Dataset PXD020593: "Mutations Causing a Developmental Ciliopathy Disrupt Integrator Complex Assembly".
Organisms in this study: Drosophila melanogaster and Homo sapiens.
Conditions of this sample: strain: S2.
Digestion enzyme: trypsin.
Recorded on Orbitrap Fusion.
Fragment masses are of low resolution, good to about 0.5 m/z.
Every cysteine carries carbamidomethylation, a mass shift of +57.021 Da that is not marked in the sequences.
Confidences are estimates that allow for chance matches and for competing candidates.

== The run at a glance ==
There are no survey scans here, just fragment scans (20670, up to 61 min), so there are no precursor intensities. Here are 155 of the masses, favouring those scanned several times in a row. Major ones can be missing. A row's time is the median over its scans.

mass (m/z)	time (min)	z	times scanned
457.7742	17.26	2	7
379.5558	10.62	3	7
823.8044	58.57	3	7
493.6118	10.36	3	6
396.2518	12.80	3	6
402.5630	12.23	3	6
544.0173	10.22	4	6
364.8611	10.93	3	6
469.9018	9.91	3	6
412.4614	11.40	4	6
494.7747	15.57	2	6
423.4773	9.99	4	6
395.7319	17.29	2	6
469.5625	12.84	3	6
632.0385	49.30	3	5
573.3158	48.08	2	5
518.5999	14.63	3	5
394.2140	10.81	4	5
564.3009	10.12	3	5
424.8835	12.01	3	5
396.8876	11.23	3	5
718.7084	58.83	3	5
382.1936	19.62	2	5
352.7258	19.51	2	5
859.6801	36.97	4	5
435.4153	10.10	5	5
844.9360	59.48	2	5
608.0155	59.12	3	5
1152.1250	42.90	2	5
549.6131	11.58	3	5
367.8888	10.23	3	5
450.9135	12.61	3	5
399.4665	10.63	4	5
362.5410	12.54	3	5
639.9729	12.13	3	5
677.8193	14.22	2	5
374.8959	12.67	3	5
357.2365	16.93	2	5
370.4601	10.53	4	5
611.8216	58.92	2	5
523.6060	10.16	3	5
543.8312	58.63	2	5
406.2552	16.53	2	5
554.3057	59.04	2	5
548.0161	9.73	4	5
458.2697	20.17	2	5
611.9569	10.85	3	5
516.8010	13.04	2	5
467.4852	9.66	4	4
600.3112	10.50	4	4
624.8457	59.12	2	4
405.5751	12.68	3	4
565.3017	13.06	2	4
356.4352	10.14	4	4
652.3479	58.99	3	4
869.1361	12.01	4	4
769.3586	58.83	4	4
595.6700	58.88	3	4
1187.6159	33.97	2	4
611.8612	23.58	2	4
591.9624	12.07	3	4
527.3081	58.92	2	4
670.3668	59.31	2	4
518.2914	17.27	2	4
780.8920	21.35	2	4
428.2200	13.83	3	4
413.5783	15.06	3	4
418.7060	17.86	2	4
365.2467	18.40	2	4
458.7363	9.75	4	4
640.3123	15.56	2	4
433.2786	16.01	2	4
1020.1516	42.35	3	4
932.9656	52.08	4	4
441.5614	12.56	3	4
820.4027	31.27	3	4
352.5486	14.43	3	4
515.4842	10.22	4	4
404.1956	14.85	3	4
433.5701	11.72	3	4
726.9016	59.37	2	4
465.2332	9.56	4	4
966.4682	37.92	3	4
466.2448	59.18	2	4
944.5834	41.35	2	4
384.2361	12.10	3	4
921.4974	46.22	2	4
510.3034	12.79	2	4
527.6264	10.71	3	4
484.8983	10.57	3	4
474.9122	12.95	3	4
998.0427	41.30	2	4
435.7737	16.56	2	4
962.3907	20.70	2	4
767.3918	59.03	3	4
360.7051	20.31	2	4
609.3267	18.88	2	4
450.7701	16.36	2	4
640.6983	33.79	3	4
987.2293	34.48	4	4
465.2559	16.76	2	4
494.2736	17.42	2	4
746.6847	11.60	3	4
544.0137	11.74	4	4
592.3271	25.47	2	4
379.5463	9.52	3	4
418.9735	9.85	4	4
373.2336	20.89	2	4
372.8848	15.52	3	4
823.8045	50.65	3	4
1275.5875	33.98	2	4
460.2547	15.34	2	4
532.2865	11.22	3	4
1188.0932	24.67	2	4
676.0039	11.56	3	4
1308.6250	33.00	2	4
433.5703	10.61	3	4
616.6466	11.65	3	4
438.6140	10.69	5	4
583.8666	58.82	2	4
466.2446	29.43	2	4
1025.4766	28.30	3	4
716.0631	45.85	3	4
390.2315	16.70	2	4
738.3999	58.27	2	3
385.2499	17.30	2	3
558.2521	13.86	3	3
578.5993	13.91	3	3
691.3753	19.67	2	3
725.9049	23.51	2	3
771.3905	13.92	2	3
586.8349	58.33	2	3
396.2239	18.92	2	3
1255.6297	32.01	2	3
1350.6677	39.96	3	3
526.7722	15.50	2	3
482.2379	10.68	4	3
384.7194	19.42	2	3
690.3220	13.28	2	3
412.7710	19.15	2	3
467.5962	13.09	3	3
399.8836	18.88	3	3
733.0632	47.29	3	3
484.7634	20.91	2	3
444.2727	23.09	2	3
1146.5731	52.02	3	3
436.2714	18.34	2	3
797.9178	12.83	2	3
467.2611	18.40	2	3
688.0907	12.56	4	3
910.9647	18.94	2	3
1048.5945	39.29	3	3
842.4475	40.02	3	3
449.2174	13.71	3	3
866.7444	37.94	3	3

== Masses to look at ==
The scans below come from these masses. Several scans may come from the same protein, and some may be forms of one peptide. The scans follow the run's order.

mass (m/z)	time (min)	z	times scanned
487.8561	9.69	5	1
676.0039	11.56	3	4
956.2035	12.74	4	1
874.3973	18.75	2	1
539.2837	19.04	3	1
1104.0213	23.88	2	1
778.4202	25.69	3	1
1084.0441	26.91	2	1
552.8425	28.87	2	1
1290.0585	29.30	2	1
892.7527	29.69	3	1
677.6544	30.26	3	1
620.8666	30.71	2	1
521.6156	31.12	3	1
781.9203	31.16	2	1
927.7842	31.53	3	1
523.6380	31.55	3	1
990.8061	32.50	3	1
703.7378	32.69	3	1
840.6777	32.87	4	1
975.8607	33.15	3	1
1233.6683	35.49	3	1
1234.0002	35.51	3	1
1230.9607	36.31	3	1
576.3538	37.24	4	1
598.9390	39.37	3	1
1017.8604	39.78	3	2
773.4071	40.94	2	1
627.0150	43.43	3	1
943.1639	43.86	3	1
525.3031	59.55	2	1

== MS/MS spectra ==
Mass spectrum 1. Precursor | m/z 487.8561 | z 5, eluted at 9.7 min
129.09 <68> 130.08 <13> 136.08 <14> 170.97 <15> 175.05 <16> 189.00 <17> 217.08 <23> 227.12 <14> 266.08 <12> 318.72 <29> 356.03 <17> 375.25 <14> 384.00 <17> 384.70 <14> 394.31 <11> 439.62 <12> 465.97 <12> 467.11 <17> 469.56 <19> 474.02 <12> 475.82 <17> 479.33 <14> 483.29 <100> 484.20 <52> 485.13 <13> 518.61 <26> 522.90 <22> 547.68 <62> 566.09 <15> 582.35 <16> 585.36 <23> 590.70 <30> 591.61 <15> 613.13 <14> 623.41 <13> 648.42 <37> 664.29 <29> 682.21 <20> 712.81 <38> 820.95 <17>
Ranking:
  KPEEPTLSEEDSKPTPNKRPR [99%]
From: Hpr1 (Hpr1, Q9VNI8)
Fragment assignments: 175.05 [y1+], 394.31 [y10+++], 467.11 [b4-NH3+], 475.82 [y12+++], 483.29 [y8++], 547.68 [y14+++ or y9++], 585.36 [y15+++], 590.70 [y10++], 648.42 [y11++], 682.21 [b6+], 712.81 [y12++], 820.95 [y14++]

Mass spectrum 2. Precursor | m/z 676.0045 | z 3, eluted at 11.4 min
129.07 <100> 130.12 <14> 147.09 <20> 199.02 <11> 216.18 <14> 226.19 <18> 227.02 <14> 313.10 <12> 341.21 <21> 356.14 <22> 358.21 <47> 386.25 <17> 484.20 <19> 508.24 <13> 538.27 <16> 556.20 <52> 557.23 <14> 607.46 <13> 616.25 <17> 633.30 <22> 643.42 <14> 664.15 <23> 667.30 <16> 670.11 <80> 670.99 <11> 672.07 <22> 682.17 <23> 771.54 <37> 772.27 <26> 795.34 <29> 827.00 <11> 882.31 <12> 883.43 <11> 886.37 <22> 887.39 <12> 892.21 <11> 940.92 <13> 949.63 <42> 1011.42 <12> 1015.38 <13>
Relative to scan 1, the neutral mass is about 409.25 Da lighter. Shared peaks include that scan's b6+. Shifted by that mass, divided by the ion's charge: scan 1's y10++ to 386.25 (y7++ here), y12++ to 508.24 (y9++ here), y14++ to 616.25 (y11++ here).
Ranking:
  KPEEPTLSEEDSKPTPNK [99%]
From: Hpr1 (Hpr1, Q9VNI8)
Fragment assignments: 129.07 [y1-H2O+], 147.09 [y1+], 226.19 [b2+], 341.21 [y3-NH3+], 358.21 [y3+], 386.25 [y7++], 484.20 [b4+], 508.24 [y9++], 538.27 [y5-H2O+], 556.20 [y5+], 557.23 [y5+ M+1], 607.46 [y11-H2O++], 616.25 [y11++], 667.30 [y6-NH3+], 670.11 [parent-H2O+++], 672.07 [b12++], 682.17 [b6+], 771.54 [y7+], 772.27 [y14++], 795.34 [b7+], 882.31 [b8+], 886.37 [y8+], 887.39 [y8+ M+1], 949.63 [y17++], 1011.42 [b9+], 1015.38 [y9+]

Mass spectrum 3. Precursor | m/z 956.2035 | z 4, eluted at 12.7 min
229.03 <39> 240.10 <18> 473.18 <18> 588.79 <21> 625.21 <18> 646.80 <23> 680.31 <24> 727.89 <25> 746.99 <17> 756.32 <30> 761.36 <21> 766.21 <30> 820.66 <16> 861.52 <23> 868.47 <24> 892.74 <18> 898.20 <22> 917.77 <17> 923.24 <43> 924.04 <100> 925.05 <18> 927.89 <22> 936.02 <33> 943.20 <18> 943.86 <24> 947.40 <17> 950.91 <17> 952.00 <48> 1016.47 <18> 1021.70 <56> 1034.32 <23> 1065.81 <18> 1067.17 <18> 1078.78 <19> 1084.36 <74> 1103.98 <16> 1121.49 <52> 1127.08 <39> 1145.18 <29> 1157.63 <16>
Ranking:
  NNSQQSTGTVASTGTTPSKENEAPAAAASDSTGETPTKK [90%]
From: LD31448p (Dmel\CG8149, Q9VHC8)
Fragment assignments: 229.03 [b2+], 473.18 [y4+], 646.80 [y13++], 861.52 [y8+], 923.24 [y19++], 936.02 [y29+++], 952.00 [parent-H2O++++], 1021.70 [y32+++], 1084.36 [y34+++], 1127.08 [y35+++], 1157.63 [b12-H2O+]

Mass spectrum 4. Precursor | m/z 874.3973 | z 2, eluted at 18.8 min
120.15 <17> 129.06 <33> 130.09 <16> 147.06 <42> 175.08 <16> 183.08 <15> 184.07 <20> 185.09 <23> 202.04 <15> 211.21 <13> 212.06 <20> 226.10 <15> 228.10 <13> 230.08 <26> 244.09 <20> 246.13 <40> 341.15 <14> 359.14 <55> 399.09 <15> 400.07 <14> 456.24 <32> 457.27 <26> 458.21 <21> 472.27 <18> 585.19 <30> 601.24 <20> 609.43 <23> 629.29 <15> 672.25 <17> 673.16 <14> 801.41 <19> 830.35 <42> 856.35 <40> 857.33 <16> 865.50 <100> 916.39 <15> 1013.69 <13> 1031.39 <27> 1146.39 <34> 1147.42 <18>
Ranking:
  QTENEDDDEAEIIVK [99%]
From: Poly(U)-binding-splicing factor hfp (hfp, Q8T6B9)
Fragment assignments: 129.06 [y1-H2O+], 147.06 [y1+], 202.04 [a2+], 212.06 [b2-H2O+], 228.10 [y2-H2O+], 230.08 [b2+], 246.13 [y2+], 341.15 [b3-H2O+ or y3-H2O+], 359.14 [y3+ or b3+], 456.24 [b4-NH3+], 472.27 [y4+], 585.19 [b5-NH3+], 601.24 [y5+], 672.25 [y6+], 801.41 [y7+], 865.50 [parent-H2O++], 916.39 [y8+], 1031.39 [y9+], 1146.39 [y10+]

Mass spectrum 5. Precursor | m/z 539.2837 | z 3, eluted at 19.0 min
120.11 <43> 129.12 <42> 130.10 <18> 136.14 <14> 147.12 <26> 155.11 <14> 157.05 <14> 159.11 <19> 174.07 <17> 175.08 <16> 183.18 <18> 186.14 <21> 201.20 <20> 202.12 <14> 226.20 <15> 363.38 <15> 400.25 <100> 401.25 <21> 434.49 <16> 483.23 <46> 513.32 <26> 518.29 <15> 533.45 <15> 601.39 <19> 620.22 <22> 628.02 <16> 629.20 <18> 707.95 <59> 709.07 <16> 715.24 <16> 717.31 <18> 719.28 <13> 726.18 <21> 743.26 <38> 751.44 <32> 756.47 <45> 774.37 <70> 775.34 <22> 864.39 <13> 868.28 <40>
Ranking:
  NSCRPGAVGGFLPGVK [99%]
From: RNA-splicing ligase RtcB homolog (RtcB, Q9VIW7)
Fragment assignments: 120.11 [immonium F], 129.12 [y1-H2O+], 147.12 [y1+], 174.07 [a2+], 400.25 [y4+], 401.25 [y4+ M+1], 513.32 [y5+], 518.29 [b4+], 533.45 [parent-H2O+++], 628.02 [y13++], 707.95 [y14++], 717.31 [y7+], 743.26 [b7+], 751.44 [y15++], 774.37 [y8+], 775.34 [y8+ M+1]

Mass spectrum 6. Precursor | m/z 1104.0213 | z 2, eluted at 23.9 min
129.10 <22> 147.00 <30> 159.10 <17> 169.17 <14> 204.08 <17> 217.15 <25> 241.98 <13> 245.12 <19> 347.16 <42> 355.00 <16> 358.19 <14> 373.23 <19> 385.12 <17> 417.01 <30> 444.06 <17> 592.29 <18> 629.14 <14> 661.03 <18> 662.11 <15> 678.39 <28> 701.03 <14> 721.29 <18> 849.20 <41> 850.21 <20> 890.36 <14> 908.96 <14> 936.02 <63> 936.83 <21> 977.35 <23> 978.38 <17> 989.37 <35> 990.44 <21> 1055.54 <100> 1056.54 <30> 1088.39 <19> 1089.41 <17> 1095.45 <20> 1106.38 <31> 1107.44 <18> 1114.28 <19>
Ranking:
  LMDEGDVQTLQQQENMSIK [99%]
From: Poly(U)-binding-splicing factor hfp (hfp, Q8T6B9)
Fragment assignments: 129.10 [y1-H2O+], 147.00 [y1+], 217.15 [a2+], 241.98 [y2-H2O+], 245.12 [b2+], 347.16 [y3+], 592.29 [y5+], 661.03 [b6+], 721.29 [y6+], 849.20 [y7+], 850.21 [y7+ M+1], 977.35 [y8+], 978.38 [y8+ M+1], 989.37 [b9+], 990.44 [b9+ M+1], 1088.39 [y9-NH3+]

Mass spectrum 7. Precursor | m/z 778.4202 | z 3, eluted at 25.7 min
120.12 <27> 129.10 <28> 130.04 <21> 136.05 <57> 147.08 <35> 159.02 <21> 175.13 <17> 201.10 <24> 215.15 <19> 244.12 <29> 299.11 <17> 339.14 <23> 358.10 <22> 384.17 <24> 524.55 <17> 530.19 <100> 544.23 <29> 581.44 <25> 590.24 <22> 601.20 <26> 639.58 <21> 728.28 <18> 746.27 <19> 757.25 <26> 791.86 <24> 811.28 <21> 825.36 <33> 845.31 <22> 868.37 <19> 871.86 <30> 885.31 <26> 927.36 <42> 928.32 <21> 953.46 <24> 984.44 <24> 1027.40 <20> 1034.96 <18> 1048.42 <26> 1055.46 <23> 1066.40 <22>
Ranking:
  ELQTHINETIVAVQNITANPK [99%]
From: RE59232p (CG7477, Q9VEG8)
Fragment assignments: 129.10 [y1-H2O+], 147.08 [y1+], 215.15 [y4++ or a2+], 244.12 [y2+], 358.10 [y3+], 530.19 [y5+], 581.44 [b10-H2O++], 590.24 [b10++], 757.25 [y7+], 868.37 [y8-NH3+], 885.31 [y8+], 953.46 [b17++], 984.44 [y9+], 1048.42 [b9-H2O+], 1055.46 [y10+], 1066.40 [b9+]

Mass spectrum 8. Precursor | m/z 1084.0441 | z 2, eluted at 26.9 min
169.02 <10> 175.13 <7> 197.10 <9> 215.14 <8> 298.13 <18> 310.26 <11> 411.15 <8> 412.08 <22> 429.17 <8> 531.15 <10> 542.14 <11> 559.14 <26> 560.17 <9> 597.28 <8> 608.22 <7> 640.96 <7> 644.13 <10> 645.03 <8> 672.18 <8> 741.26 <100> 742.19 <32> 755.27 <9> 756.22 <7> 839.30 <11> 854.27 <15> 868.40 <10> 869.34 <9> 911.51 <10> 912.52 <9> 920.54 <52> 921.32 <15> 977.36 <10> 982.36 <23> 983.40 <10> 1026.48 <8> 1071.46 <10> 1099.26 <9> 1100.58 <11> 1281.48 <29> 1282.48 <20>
Ranking:
  LTLPAENFPSDGALPGGGGSGPR [90%]
From: Vacuolar protein sorting-associated protein 33A (car, Q9Y1I2)
Fragment assignments: 175.13 [y1+], 197.10 [b2-H2O+], 215.14 [b2+], 597.28 [a6+], 608.22 [b6-NH3+], 644.13 [y8+], 741.26 [y9+], 742.19 [y9+ M+1], 854.27 [y10+], 868.40 [b8-H2O+], 911.51 [y20-H2O++], 920.54 [y20++], 977.36 [y21++], 982.36 [y12+], 983.40 [b9+], 1281.48 [y15+], 1282.48 [y15+ M+1]

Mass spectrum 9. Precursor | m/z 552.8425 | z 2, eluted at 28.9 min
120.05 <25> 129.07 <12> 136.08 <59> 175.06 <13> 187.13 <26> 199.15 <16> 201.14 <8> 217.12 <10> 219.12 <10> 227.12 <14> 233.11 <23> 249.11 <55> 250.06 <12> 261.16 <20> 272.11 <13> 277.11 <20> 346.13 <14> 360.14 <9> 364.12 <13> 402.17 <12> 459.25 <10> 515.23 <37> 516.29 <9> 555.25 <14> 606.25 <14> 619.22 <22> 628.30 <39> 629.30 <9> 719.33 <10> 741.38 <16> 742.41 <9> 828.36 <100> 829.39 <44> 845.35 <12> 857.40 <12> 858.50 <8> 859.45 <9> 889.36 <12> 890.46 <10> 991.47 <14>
Ranking:
  LYSLILNLR [99%]
From: Tumor-supressor protein (l(3)mbt, O76931)
Fragment assignments: 136.08 [immonium Y], 175.06 [y1+], 249.11 [a2+], 277.11 [b2+], 346.13 [b3-H2O+], 364.12 [b3+], 402.17 [y3+], 459.25 [b4-H2O+], 515.23 [y4+], 516.29 [y4+ M+1], 628.30 [y5+], 629.30 [y5+ M+1], 741.38 [y6+], 742.41 [y6+ M+1], 828.36 [y7+], 829.39 [y7+ M+1], 991.47 [y8+]

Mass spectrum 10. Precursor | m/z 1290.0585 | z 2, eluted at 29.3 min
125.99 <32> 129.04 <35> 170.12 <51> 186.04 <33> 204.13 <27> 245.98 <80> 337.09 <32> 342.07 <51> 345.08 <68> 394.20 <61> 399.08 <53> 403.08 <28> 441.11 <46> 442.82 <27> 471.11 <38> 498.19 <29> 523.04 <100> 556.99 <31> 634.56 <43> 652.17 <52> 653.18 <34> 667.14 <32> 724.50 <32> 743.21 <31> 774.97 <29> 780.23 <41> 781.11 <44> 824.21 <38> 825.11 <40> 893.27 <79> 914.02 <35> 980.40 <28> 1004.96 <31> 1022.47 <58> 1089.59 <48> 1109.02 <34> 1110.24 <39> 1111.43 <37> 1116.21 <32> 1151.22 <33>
Ranking:
  NMVGPEDVDETLQEEIQEECSK [99%]
From: Poly(U)-binding-splicing factor hfp (hfp, Q8T6B9)
Fragment assignments: 129.04 [y1-H2O+], 245.98 [b2+], 345.08 [b3+], 394.20 [y3+], 471.11 [a5+], 523.04 [y4+], 652.17 [y5+], 743.21 [b7+], 780.23 [y6+], 824.21 [b8-H2O+], 893.27 [y7+], 1022.47 [y8+], 1089.59 [y18++]

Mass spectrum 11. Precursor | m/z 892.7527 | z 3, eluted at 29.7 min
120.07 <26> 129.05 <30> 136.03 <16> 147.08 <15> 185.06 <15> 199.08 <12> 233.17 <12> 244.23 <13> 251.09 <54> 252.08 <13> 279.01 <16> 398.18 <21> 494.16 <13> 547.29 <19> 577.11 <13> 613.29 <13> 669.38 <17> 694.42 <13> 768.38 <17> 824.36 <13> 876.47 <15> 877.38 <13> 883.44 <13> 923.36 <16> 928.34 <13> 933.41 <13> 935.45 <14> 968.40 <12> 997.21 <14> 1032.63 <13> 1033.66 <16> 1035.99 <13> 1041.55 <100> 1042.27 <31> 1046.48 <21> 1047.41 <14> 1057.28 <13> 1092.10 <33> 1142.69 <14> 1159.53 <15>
Ranking:
  MFNTTPDDLDMHVIYDVSHNIAK [99%]
From: RNA-splicing ligase RtcB homolog (RtcB, Q9VIW7)
Fragment assignments: 120.07 [immonium F], 129.05 [y1-H2O+], 136.03 [immonium Y], 147.08 [y1+], 251.09 [a2+], 279.01 [b2+], 494.16 [b4+], 577.11 [b5-H2O+], 669.38 [y6+], 768.38 [y7+], 883.44 [y8+], 935.45 [y16++], 1032.63 [y18-H2O++], 1041.55 [y18++], 1046.48 [y9+], 1047.41 [y9+ M+1], 1092.10 [y19++], 1142.69 [y20++], 1159.53 [y10+]

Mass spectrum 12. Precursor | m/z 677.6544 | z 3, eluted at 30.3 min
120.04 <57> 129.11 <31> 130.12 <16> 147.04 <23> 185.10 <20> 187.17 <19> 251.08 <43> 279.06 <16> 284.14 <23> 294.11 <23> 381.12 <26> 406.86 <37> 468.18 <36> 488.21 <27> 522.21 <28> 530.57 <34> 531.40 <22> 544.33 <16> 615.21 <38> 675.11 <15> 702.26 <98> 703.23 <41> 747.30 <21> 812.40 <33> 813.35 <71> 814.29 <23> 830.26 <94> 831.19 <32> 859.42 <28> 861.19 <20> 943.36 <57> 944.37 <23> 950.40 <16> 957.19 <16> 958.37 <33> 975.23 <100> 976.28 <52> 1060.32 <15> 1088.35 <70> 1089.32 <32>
Ranking:
  MFQMHADNILQSFSSFK [99%]
From: Hpr1 (Hpr1, Q9VNI8)
Fragment assignments: 120.04 [immonium F], 147.04 [y1+], 251.08 [a2+], 279.06 [b2+], 294.11 [y2+], 381.12 [y3+], 468.18 [y4+], 488.21 [b8++], 615.21 [y5+], 675.11 [b5+], 702.26 [y6+], 703.23 [y6+ M+1], 747.30 [y13++], 813.35 [y14++], 830.26 [y7+], 831.19 [y7+ M+1], 861.19 [b7+], 943.36 [y8+], 944.37 [y8+ M+1], 950.40 [y16++], 957.19 [b8-H2O+], 975.23 [b8+], 976.28 [b8+ M+1], 1088.35 [b9+], 1089.32 [b9+ M+1]

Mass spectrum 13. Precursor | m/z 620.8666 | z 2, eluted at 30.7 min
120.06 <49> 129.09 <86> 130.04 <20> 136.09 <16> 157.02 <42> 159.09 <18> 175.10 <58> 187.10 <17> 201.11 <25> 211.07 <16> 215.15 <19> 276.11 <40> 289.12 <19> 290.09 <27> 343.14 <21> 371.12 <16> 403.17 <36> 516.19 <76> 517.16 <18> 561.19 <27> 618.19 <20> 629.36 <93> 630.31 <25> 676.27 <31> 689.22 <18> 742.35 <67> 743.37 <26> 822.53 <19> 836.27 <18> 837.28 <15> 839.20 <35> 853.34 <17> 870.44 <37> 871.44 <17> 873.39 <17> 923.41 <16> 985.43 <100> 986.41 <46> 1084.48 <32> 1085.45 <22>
Ranking:
  GVVDQLILLDR [99%]
From: Vacuolar protein sorting-associated protein 33A (car, Q9Y1I2)
Fragment assignments: 129.09 [a2+], 157.02 [b2+], 175.10 [y1+], 290.09 [y2+], 343.14 [a4+], 371.12 [b4+], 403.17 [y3+], 516.19 [y4+], 517.16 [y4+ M+1], 629.36 [y5+], 630.31 [y5+ M+1], 742.35 [y6+], 743.37 [y6+ M+1], 853.34 [y7-NH3+], 870.44 [y7+], 871.44 [y7+ M+1], 985.43 [y8+], 986.41 [y8+ M+1], 1084.48 [y9+], 1085.45 [y9+ M+1]

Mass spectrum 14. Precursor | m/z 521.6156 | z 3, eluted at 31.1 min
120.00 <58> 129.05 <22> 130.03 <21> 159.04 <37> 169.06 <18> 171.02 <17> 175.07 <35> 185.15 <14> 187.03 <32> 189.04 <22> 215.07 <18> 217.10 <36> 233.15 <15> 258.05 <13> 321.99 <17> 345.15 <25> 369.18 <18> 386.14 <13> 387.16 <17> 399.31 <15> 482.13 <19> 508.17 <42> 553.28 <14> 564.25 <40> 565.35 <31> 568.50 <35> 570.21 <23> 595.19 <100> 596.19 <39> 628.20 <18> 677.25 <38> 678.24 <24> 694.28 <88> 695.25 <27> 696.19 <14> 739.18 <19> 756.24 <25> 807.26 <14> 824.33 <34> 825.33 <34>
Ranking:
  QEQLAWIVSYAVR [99%]
From: RE59232p (CG7477, Q9VEG8)
Fragment assignments: 159.04 [immonium W], 175.07 [y1+], 258.05 [b2+], 345.15 [y3+], 386.14 [b3+], 482.13 [b4-NH3+], 508.17 [y4+], 570.21 [b5+], 595.19 [y5+], 596.19 [y5+ M+1], 694.28 [y6+], 695.25 [y6+ M+1], 756.24 [b6+], 807.26 [y7+]

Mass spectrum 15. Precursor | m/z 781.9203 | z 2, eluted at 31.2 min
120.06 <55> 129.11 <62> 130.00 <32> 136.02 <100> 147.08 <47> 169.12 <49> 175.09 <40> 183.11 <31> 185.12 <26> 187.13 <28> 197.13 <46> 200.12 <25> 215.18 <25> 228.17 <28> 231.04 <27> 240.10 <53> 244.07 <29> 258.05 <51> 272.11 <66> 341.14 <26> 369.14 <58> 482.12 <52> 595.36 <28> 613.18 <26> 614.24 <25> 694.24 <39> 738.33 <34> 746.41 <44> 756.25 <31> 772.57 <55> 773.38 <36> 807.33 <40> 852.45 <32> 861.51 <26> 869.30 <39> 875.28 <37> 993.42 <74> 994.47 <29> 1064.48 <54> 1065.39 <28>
Same neutral mass as scan 14, in a different charge state and at about the same time. Recurring here: scan 14's b2+, b6+, y1+, y5+, y6+ and y7+.
Ranking:
  QEQLAWIVSYAVR [99%]
From: RE59232p (CG7477, Q9VEG8)
Fragment assignments: 136.02 [immonium Y], 175.09 [y1+], 258.05 [b2+], 482.12 [b4-NH3+], 595.36 [y5+], 694.24 [y6+], 756.25 [b6+], 772.57 [parent-H2O++], 807.33 [y7+], 869.30 [b7+], 993.42 [y8+], 994.47 [y8+ M+1], 1064.48 [y9+], 1065.39 [y9+ M+1]

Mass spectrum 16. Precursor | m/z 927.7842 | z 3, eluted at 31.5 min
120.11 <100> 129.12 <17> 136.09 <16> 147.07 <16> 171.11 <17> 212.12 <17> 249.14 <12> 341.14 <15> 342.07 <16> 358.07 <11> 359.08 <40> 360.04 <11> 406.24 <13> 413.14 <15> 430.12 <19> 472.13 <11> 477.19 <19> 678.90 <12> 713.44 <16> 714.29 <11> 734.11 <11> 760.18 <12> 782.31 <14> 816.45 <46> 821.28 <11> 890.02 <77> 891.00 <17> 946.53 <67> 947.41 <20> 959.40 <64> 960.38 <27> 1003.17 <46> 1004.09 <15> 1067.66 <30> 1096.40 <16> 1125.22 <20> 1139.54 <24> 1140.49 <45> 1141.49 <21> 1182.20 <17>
Ranking:
  IGFTNDELLFFQMEHPTANVACVK [99%]
From: Hpr1 (Hpr1, Q9VNI8)
Fragment assignments: 120.11 [immonium F], 129.12 [y1-H2O+], 147.07 [y1+], 171.11 [b2+], 406.24 [y3+], 477.19 [y4+], 678.90 [y12++], 713.44 [b12++], 760.18 [b7-NH3+], 816.45 [y14++], 890.02 [y15++], 946.53 [y16++], 959.40 [y9+], 1003.17 [y17++], 1067.66 [y18++], 1096.40 [y10+], 1125.22 [y19++], 1182.20 [y20++]

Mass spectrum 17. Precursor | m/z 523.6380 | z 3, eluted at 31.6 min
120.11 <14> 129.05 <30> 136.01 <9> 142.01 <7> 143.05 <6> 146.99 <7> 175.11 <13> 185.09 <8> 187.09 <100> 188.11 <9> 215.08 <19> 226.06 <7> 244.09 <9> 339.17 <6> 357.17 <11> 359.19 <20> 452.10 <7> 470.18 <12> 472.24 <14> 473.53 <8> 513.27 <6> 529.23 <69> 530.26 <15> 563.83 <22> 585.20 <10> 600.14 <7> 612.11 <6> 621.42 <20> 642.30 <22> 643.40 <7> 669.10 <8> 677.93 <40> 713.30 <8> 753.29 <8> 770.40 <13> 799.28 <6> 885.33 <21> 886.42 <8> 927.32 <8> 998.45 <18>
Ranking:
  DVLDKLDQLGIAIR [99%]
From: RNA-splicing ligase RtcB homolog (RtcB, Q9VIW7)
Fragment assignments: 175.11 [y1+], 187.09 [a2+], 215.08 [b2+], 359.19 [y3+], 472.24 [y4+], 529.23 [y5+], 530.26 [y5+ M+1], 563.83 [y10++], 621.42 [y11++], 642.30 [y6+], 643.40 [y6+ M+1], 677.93 [y12++], 753.29 [y7-NH3+], 770.40 [y7+], 799.28 [b7+], 885.33 [y8+], 886.42 [y8+ M+1], 927.32 [b8+], 998.45 [y9+]

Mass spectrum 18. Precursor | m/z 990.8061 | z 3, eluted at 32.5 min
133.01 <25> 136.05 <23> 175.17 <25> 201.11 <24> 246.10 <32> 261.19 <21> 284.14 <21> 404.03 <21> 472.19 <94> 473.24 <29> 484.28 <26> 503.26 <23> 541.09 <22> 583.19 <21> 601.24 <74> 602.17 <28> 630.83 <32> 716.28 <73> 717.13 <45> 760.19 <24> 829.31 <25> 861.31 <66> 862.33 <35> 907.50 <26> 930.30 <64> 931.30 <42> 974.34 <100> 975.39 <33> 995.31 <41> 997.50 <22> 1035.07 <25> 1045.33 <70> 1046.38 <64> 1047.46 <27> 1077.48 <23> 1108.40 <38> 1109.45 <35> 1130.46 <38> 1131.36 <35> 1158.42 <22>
Ranking:
  YPNKYESIISTLCENLDTLDEPEAR [99%]
From: AP complex subunit beta (AP-1-2beta, Q24253)
Fragment assignments: 136.05 [immonium Y], 175.17 [y1+], 246.10 [y2+], 472.19 [y4+], 473.24 [y4+ M+1], 503.26 [b4+], 583.19 [y5-H2O+], 601.24 [y5+], 602.17 [y5+ M+1], 716.28 [y6+], 829.31 [y7+], 930.30 [y8+], 931.30 [y8+ M+1], 995.31 [b8+], 1045.33 [y9+], 1108.40 [b9+], 1158.42 [y10+]

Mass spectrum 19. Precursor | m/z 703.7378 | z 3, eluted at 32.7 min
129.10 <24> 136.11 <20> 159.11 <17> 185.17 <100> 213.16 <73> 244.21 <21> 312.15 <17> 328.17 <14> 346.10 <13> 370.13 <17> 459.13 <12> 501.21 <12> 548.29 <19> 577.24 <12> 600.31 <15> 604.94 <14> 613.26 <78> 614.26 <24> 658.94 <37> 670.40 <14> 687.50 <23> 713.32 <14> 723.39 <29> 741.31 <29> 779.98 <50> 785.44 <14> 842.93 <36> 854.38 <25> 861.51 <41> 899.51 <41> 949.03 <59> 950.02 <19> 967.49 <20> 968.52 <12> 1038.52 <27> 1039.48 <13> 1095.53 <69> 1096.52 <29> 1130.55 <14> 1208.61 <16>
Ranking:
  VIVLDETMIGPLDLVTRPK [99%]
From: Vacuolar protein sorting-associated protein 33A (car, Q9Y1I2)
Fragment assignments: 129.10 [y1-H2O+], 185.17 [a2+], 213.16 [b2+], 244.21 [y2+], 312.15 [b3+], 501.21 [y4+], 548.29 [y10++], 600.31 [y5+], 604.94 [y11++], 670.40 [y12++], 713.32 [y6+], 785.44 [y14++], 842.93 [y15++], 899.51 [y16++], 949.03 [y17++], 1038.52 [y9+], 1039.48 [y9+ M+1], 1095.53 [y10+], 1096.52 [y10+ M+1], 1208.61 [y11+]

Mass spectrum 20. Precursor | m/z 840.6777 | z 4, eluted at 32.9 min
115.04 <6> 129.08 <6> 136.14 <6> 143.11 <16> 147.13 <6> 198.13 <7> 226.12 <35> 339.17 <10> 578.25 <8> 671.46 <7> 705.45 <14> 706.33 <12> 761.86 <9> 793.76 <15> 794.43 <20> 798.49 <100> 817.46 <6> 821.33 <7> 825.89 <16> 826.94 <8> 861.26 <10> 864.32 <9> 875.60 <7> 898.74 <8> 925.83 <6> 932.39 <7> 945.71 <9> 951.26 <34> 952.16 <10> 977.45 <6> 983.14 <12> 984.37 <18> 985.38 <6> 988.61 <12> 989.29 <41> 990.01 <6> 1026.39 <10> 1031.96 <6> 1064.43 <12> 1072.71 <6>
Ranking:
  GLPQLGTLGAGNHYAEIQVVDEIYDKWSASK [90%]
From: RNA-splicing ligase RtcB homolog (RtcB, Q9VIW7)
Fragment assignments: 129.08 [y1-H2O+], 136.14 [immonium Y], 143.11 [a2+], 147.13 [y1+], 578.25 [y5+], 671.46 [y11++], 821.33 [y7+], 898.74 [y24+++], 932.39 [y25+++], 951.26 [y26+++], 984.37 [y8+], 985.38 [y8+ M+1], 989.29 [y27+++], 1072.71 [y18++]

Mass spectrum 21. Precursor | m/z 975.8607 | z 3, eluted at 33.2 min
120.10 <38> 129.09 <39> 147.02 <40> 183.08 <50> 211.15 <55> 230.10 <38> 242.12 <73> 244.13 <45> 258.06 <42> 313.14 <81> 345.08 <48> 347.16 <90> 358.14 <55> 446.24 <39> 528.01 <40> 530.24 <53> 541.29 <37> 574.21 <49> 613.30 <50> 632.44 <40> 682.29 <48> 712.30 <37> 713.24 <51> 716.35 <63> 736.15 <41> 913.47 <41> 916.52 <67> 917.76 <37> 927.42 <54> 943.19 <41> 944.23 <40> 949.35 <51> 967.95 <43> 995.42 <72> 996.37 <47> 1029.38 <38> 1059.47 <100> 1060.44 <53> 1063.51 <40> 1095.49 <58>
Ranking:
  IQALDAVASNAVLGLSQNTPVM[Oxidation]AAGAVVTK [90%]
From: Poly(U)-binding-splicing factor hfp (hfp, Q8T6B9)
Fragment assignments: 147.02 [y1+], 242.12 [b2+], 313.14 [b3+], 347.16 [y3+], 446.24 [y4+], 530.24 [y11++], 541.29 [b5+], 574.21 [y6+], 716.35 [y8+], 1029.38 [y21++], 1059.47 [y11+], 1060.44 [y11+ M+1]

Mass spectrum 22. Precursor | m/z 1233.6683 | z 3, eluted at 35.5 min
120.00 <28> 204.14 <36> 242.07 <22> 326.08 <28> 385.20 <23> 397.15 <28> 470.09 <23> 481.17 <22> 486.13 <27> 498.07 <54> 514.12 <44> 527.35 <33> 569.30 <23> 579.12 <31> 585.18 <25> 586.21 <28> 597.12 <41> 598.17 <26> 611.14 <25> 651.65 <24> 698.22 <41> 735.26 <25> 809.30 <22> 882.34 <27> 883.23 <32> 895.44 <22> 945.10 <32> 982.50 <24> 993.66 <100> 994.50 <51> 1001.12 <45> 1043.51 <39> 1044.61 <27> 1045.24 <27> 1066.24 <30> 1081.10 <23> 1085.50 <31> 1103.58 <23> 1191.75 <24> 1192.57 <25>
Ranking:
  SAGAGATVGSADAPLFQLVPSPSNPSQPLVAILAPNRK [60%]
  other [40%]
From: Tumor-supressor protein (l(3)mbt, O76931), if the peptide is right
Fragment assignments: 120.00 [immonium F], 326.08 [b5-H2O+], 397.15 [b6-H2O+ or y7-H2O++], 498.07 [b7-H2O+], 514.12 [y4+], 585.18 [y5+], 597.12 [b8-H2O+], 698.22 [y6+], 809.30 [y15++], 882.34 [y8+], 895.44 [y25+++], 945.10 [b12+ or y18++], 993.66 [y19++], 1043.51 [y20++], 1191.75 [y11+]

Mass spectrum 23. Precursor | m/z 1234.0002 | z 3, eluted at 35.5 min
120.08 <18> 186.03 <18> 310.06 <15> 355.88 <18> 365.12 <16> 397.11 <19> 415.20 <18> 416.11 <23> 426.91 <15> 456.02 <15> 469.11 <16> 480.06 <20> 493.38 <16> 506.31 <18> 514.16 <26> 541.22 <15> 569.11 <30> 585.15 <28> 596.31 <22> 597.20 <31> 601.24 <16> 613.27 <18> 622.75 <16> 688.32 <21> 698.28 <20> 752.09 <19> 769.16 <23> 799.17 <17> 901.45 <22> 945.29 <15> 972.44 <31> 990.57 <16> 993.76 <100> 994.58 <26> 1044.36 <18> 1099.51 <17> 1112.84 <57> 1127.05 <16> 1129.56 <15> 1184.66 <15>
Ranking:
  SAGAGATVGSADAPLFQLVPSPSNPSQPLVAILAPNRK isolated at M+1 [90%]
From: Tumor-supressor protein (l(3)mbt, O76931)
Fragment assignments: 120.08 [immonium F], 397.11 [b6-H2O+], 415.20 [b6+], 514.16 [y4+], 585.15 [y5+], 596.31 [y11++], 597.20 [b8-H2O+], 698.28 [y6+], 901.45 [y17++], 945.29 [b12+], 993.76 [y19++], 1099.51 [y21++]

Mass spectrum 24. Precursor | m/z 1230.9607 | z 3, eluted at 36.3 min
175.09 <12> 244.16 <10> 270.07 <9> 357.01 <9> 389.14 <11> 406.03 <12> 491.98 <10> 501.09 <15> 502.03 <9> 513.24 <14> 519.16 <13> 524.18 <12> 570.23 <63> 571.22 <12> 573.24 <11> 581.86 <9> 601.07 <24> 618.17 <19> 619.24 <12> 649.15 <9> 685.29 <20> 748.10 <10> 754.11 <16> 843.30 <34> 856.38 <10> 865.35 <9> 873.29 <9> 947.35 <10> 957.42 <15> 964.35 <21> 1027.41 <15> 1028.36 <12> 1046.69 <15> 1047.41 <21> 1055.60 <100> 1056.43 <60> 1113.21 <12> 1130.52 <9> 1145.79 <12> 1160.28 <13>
Ranking:
  NSFGLVPASPMQAAPLPPNQSIEVSMALGTN[Deamidated]GPIQR [85%]
  other [15%]
From: AP complex subunit beta (AP-1-2beta, Q24253)
Fragment assignments: 175.09 [y1+], 389.14 [b4-NH3+], 406.03 [b4+], 501.09 [b5-H2O+], 513.24 [y4+], 519.16 [b5+], 570.23 [y5+], 571.22 [y5+ M+1], 618.17 [b6+], 685.29 [y6+], 843.30 [y8+], 856.38 [b9-NH3+], 873.29 [b9+], 1027.41 [y10+], 1028.36 [y10+ M+1], 1055.60 [y20++]

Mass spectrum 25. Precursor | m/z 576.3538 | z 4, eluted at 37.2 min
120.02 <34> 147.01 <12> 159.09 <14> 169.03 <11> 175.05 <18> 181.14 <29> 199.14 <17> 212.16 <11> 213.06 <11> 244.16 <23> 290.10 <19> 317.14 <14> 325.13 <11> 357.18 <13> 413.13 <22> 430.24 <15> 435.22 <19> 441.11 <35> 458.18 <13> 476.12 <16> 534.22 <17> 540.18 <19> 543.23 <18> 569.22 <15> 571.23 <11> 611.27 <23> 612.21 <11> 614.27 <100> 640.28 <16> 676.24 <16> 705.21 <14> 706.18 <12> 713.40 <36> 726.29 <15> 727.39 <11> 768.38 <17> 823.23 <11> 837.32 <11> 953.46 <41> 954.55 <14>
Ranking:
  LLSGVTIAQGGVLPNIQAVLLPK isolated at M+1 [90%]
From: Histone H2A (His2A, P84051)
Fragment assignments: 147.01 [y1+], 199.14 [a2+], 244.16 [y2+], 357.18 [y3+], 441.11 [y8++], 543.23 [a6+], 569.22 [y5+], 571.23 [b6+], 640.28 [y6+], 768.38 [y7+]

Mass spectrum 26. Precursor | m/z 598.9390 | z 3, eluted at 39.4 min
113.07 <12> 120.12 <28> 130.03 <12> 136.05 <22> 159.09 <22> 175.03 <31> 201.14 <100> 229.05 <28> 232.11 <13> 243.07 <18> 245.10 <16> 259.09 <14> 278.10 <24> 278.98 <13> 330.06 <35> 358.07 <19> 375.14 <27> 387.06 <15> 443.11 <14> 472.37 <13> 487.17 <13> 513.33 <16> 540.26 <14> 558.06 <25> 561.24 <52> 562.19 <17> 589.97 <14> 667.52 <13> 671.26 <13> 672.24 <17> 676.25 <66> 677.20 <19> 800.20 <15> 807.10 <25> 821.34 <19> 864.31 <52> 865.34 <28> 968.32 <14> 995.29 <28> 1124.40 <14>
Ranking:
  DLEEALEMGMDWSLR [99%]
From: RNA-splicing ligase RtcB homolog (RtcB, Q9VIW7)
Fragment assignments: 159.09 [immonium W], 175.03 [y1+], 201.14 [a2+], 229.05 [b2+], 330.06 [a3+], 358.07 [b3+], 375.14 [y3+], 487.17 [b4+], 558.06 [b5+], 561.24 [y4+], 562.19 [y4+ M+1], 671.26 [b6+], 676.25 [y5+], 677.20 [y5+ M+1], 800.20 [b7+], 864.31 [y7+], 865.34 [y7+ M+1], 995.29 [y8+], 1124.40 [y9+]

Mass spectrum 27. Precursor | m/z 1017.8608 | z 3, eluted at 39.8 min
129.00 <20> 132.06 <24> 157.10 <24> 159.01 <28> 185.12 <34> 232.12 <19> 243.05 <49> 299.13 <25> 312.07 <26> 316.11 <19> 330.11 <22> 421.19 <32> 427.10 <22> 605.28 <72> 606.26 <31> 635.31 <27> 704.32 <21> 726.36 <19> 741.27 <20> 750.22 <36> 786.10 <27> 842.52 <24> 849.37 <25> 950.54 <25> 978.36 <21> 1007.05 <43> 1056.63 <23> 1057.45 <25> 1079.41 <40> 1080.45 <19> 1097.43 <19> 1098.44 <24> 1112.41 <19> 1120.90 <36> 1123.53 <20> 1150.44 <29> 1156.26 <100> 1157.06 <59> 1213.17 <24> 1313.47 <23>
Ranking:
  LANQSNIAQVLSELKEYATEVDVDFVR [99%]
From: AP complex subunit beta (AP-1-2beta, Q24253)
Fragment assignments: 157.10 [a2+], 185.12 [b2+], 299.13 [b3+], 421.19 [y3+], 427.10 [b4+], 605.28 [y15+++], 635.31 [y5+], 741.27 [b7+ or b14++], 750.22 [y6+], 786.10 [y13++], 842.52 [y14++], 849.37 [y7+], 950.54 [y16++], 978.36 [y8+], 1007.05 [y17++], 1056.63 [y18++], 1079.41 [y9+], 1080.45 [y9+ M+1], 1120.90 [y19++], 1150.44 [y10+], 1156.26 [y20++], 1313.47 [y11+ or y23++]

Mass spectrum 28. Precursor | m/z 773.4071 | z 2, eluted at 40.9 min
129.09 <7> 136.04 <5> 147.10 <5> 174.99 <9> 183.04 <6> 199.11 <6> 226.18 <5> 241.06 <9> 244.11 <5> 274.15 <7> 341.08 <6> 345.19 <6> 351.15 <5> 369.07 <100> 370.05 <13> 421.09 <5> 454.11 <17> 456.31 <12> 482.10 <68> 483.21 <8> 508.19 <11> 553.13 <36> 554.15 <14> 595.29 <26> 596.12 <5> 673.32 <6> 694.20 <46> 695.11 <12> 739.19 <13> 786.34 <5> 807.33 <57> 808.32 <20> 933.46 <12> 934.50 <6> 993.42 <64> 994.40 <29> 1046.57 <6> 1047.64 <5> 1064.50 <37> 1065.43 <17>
Compared with scan 14, the neutral mass is about 17.03 Da lighter. Shared peaks include scan 14's y1+, y3+, y4+, y5+, y6+ and y7+. Shifted by that mass: that scan's b2+ to 241.06, b3+ to 369.07, b5+ to 553.13, b6+ to 739.19.
Ranking:
  [Gln->pyro-Glu]-QEQLAWIVSYAVR [99%]
From: RE59232p (CG7477, Q9VEG8)
Fragment assignments: 136.04 [immonium Y], 174.99 [y1+], 241.06 [b2+], 274.15 [y2+], 341.08 [a3+], 345.19 [y3+], 351.15 [b3-H2O+], 369.07 [b3+], 370.05 [b3+ M+1], 454.11 [a4+], 482.10 [b4+], 483.21 [b4+ M+1], 508.19 [y4+], 553.13 [b5+], 554.15 [b5+ M+1], 595.29 [y5+], 596.12 [y5+ M+1], 694.20 [y6+], 695.11 [y6+ M+1], 739.19 [b6+], 807.33 [y7+], 808.32 [y7+ M+1], 933.46 [b8-H2O+], 993.42 [y8+], 994.40 [y8+ M+1], 1046.57 [y9-H2O+], 1064.50 [y9+], 1065.43 [y9+ M+1]

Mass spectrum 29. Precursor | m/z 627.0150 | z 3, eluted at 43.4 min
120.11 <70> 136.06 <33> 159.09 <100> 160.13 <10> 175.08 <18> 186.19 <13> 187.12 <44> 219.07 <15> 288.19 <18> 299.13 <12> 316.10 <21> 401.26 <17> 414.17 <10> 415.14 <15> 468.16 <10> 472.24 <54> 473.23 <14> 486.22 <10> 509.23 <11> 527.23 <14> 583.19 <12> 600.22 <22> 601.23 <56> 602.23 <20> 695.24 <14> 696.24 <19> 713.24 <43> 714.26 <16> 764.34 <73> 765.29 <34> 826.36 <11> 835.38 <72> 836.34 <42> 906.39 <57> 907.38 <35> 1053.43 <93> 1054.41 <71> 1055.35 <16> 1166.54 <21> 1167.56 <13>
Ranking:
  SVEVANIIFAAYEAIIR [99%]
From: AP complex subunit beta (AP-1-2beta, Q24253)
Fragment assignments: 120.11 [immonium F], 136.06 [immonium Y], 159.09 [a2+], 175.08 [y1+], 187.12 [b2+], 288.19 [y2+], 316.10 [b3+], 401.26 [y3+], 414.17 [b8++], 415.14 [b4+], 468.16 [b5-H2O+], 472.24 [y4+], 473.23 [y4+ M+1], 486.22 [b5+], 527.23 [y9++], 583.19 [b6-NH3+ or y5-H2O+], 600.22 [b6+], 601.23 [y5+], 602.23 [y5+ M+1], 695.24 [b13-H2O++ or b7-H2O+], 696.24 [b7-NH3+], 713.24 [b7+], 714.26 [b7+ M+1], 764.34 [y6+], 765.29 [y6+ M+1], 826.36 [b8+], 835.38 [y7+], 836.34 [y7+ M+1], 906.39 [y8+], 907.38 [y8+ M+1], 1053.43 [y9+], 1054.41 [y9+ M+1], 1166.54 [y10+], 1167.56 [y10+ M+1]

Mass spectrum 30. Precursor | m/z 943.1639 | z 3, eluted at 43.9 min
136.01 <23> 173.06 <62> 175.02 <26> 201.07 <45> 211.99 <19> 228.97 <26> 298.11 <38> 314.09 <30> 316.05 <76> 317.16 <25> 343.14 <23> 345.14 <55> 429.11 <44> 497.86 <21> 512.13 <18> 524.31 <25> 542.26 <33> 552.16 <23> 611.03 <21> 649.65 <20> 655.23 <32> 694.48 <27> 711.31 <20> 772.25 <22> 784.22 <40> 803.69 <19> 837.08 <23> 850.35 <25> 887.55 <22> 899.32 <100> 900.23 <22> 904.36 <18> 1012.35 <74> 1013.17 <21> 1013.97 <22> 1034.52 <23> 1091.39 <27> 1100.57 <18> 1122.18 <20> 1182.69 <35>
Ranking:
  SIDLLSPLATQLTYEGLIDEFYGIR [90%]
From: Vacuolar protein sorting-associated protein 33A (car, Q9Y1I2)
Fragment assignments: 136.01 [immonium Y], 173.06 [a2+], 175.02 [y1+], 201.07 [b2+], 298.11 [b3-H2O+], 316.05 [b3+], 345.14 [y3+], 429.11 [b4+], 524.31 [b5-H2O+], 542.26 [b5+], 655.23 [y5+], 784.22 [y6+], 899.32 [y7+], 900.23 [y7+ M+1], 1012.35 [y8+], 1013.17 [y8+ M+1], 1013.97 [b19-H2O++ or b19-NH3++], 1182.69 [y10+]

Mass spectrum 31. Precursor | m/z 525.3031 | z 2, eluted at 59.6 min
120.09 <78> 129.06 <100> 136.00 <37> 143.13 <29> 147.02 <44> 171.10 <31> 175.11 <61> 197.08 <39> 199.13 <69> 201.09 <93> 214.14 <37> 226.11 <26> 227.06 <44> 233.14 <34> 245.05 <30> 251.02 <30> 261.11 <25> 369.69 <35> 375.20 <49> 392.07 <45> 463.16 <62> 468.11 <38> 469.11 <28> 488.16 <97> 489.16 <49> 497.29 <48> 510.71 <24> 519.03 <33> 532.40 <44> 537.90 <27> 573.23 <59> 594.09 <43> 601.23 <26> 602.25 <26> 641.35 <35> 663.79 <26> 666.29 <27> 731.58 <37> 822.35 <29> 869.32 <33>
Ranking: no reliable match

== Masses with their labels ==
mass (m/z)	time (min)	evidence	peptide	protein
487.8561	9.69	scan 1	KPEEPTLSEEDSKPTPNKRPR	Hpr1
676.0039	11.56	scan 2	KPEEPTLSEEDSKPTPNK	Hpr1
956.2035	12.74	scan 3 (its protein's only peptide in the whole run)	NNSQQSTGTVASTGTTPSKENEAPAAAASDSTGETPTKK	LD31448p (Q9VHC8) (rests on one peptide)
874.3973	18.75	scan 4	QTENEDDDEAEIIVK	hfp
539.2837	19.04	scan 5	NSCRPGAVGGFLPGVK	RtcB
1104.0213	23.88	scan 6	LMDEGDVQTLQQQENMSIK	hfp
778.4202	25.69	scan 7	ELQTHINETIVAVQNITANPK	RE59232p (Q9VEG8)
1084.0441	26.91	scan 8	LTLPAENFPSDGALPGGGGSGPR	car
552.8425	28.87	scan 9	LYSLILNLR	l(3)mbt
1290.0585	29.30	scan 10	NMVGPEDVDETLQEEIQEECSK	hfp
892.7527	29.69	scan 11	MFNTTPDDLDMHVIYDVSHNIAK	RtcB
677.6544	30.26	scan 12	MFQMHADNILQSFSSFK	Hpr1
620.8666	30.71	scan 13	GVVDQLILLDR	car
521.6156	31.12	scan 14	QEQLAWIVSYAVR	RE59232p (Q9VEG8)
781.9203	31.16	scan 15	QEQLAWIVSYAVR	RE59232p (Q9VEG8)
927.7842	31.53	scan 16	IGFTNDELLFFQMEHPTANVACVK	Hpr1
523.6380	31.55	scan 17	DVLDKLDQLGIAIR	RtcB
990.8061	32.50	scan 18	YPNKYESIISTLCENLDTLDEPEAR	AP-1-2beta
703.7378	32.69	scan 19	VIVLDETMIGPLDLVTRPK	car
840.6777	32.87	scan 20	GLPQLGTLGAGNHYAEIQVVDEIYDKWSASK	RtcB
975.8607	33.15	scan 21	IQALDAVASNAVLGLSQNTPVM[Oxidation]AAGAVVTK	hfp
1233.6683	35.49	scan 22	SAGAGATVGSADAPLFQLVPSPSNPSQPLVAILAPNRK (uncertain)	l(3)mbt, if the peptide is right
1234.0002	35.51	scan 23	SAGAGATVGSADAPLFQLVPSPSNPSQPLVAILAPNRK isolated at M+1	l(3)mbt
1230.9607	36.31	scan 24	NSFGLVPASPMQAAPLPPNQSIEVSMALGTN[Deamidated]GPIQR	AP-1-2beta
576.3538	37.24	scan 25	LLSGVTIAQGGVLPNIQAVLLPK isolated at M+1	His2A
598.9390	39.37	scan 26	DLEEALEMGMDWSLR	RtcB
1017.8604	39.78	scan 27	LANQSNIAQVLSELKEYATEVDVDFVR	AP-1-2beta
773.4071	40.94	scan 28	[Gln->pyro-Glu]-QEQLAWIVSYAVR	RE59232p (Q9VEG8)
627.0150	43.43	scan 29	SVEVANIIFAAYEAIIR	AP-1-2beta
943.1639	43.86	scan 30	SIDLLSPLATQLTYEGLIDEFYGIR	car
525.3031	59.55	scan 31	unknown	-

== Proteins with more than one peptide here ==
- Scans 1, 2, 12 and 16: 4 peptides of Hpr1 (Hpr1, Q9VNI8). These scans cover residues 251-267, 411-431 and 627-650 of its 701 residues.
- Scans 4, 6, 10 and 21: 4 peptides of Poly(U)-binding-splicing factor hfp (hfp, Q8T6B9). These scans cover residues 334-363, 500-518, 543-564 and 578-592 of its 637 residues.
- Scans 5, 11, 17, 20 and 26: 5 peptides of RNA-splicing ligase RtcB homolog (RtcB, Q9VIW7). These scans cover residues 53-68, 168-182, 216-246, 336-358 and 448-461 of its 506 residues.
- Scans 7, 14, 15 and 28: 2 peptides of RE59232p (CG7477, Q9VEG8). These scans cover residues 80-92 and 220-240 of its 250 residues.
- Scans 8, 13, 19 and 30: 4 peptides of Vacuolar protein sorting-associated protein 33A (car, Q9Y1I2). These scans cover residues 37-55, 223-258 and 262-284 of its 617 residues.
- Scans 9 and 23: 2 peptides of Tumor-supressor protein (l(3)mbt, O76931). These scans cover residues 103-140 and 1356-1364 of its 1477 residues. Scan 22 may belong here too.
- Scans 18, 24, 27 and 29: 4 peptides of AP complex subunit beta (AP-1-2beta, Q24253). These scans cover residues 346-372, 422-446, 744-779 and 903-919 of its 921 residues.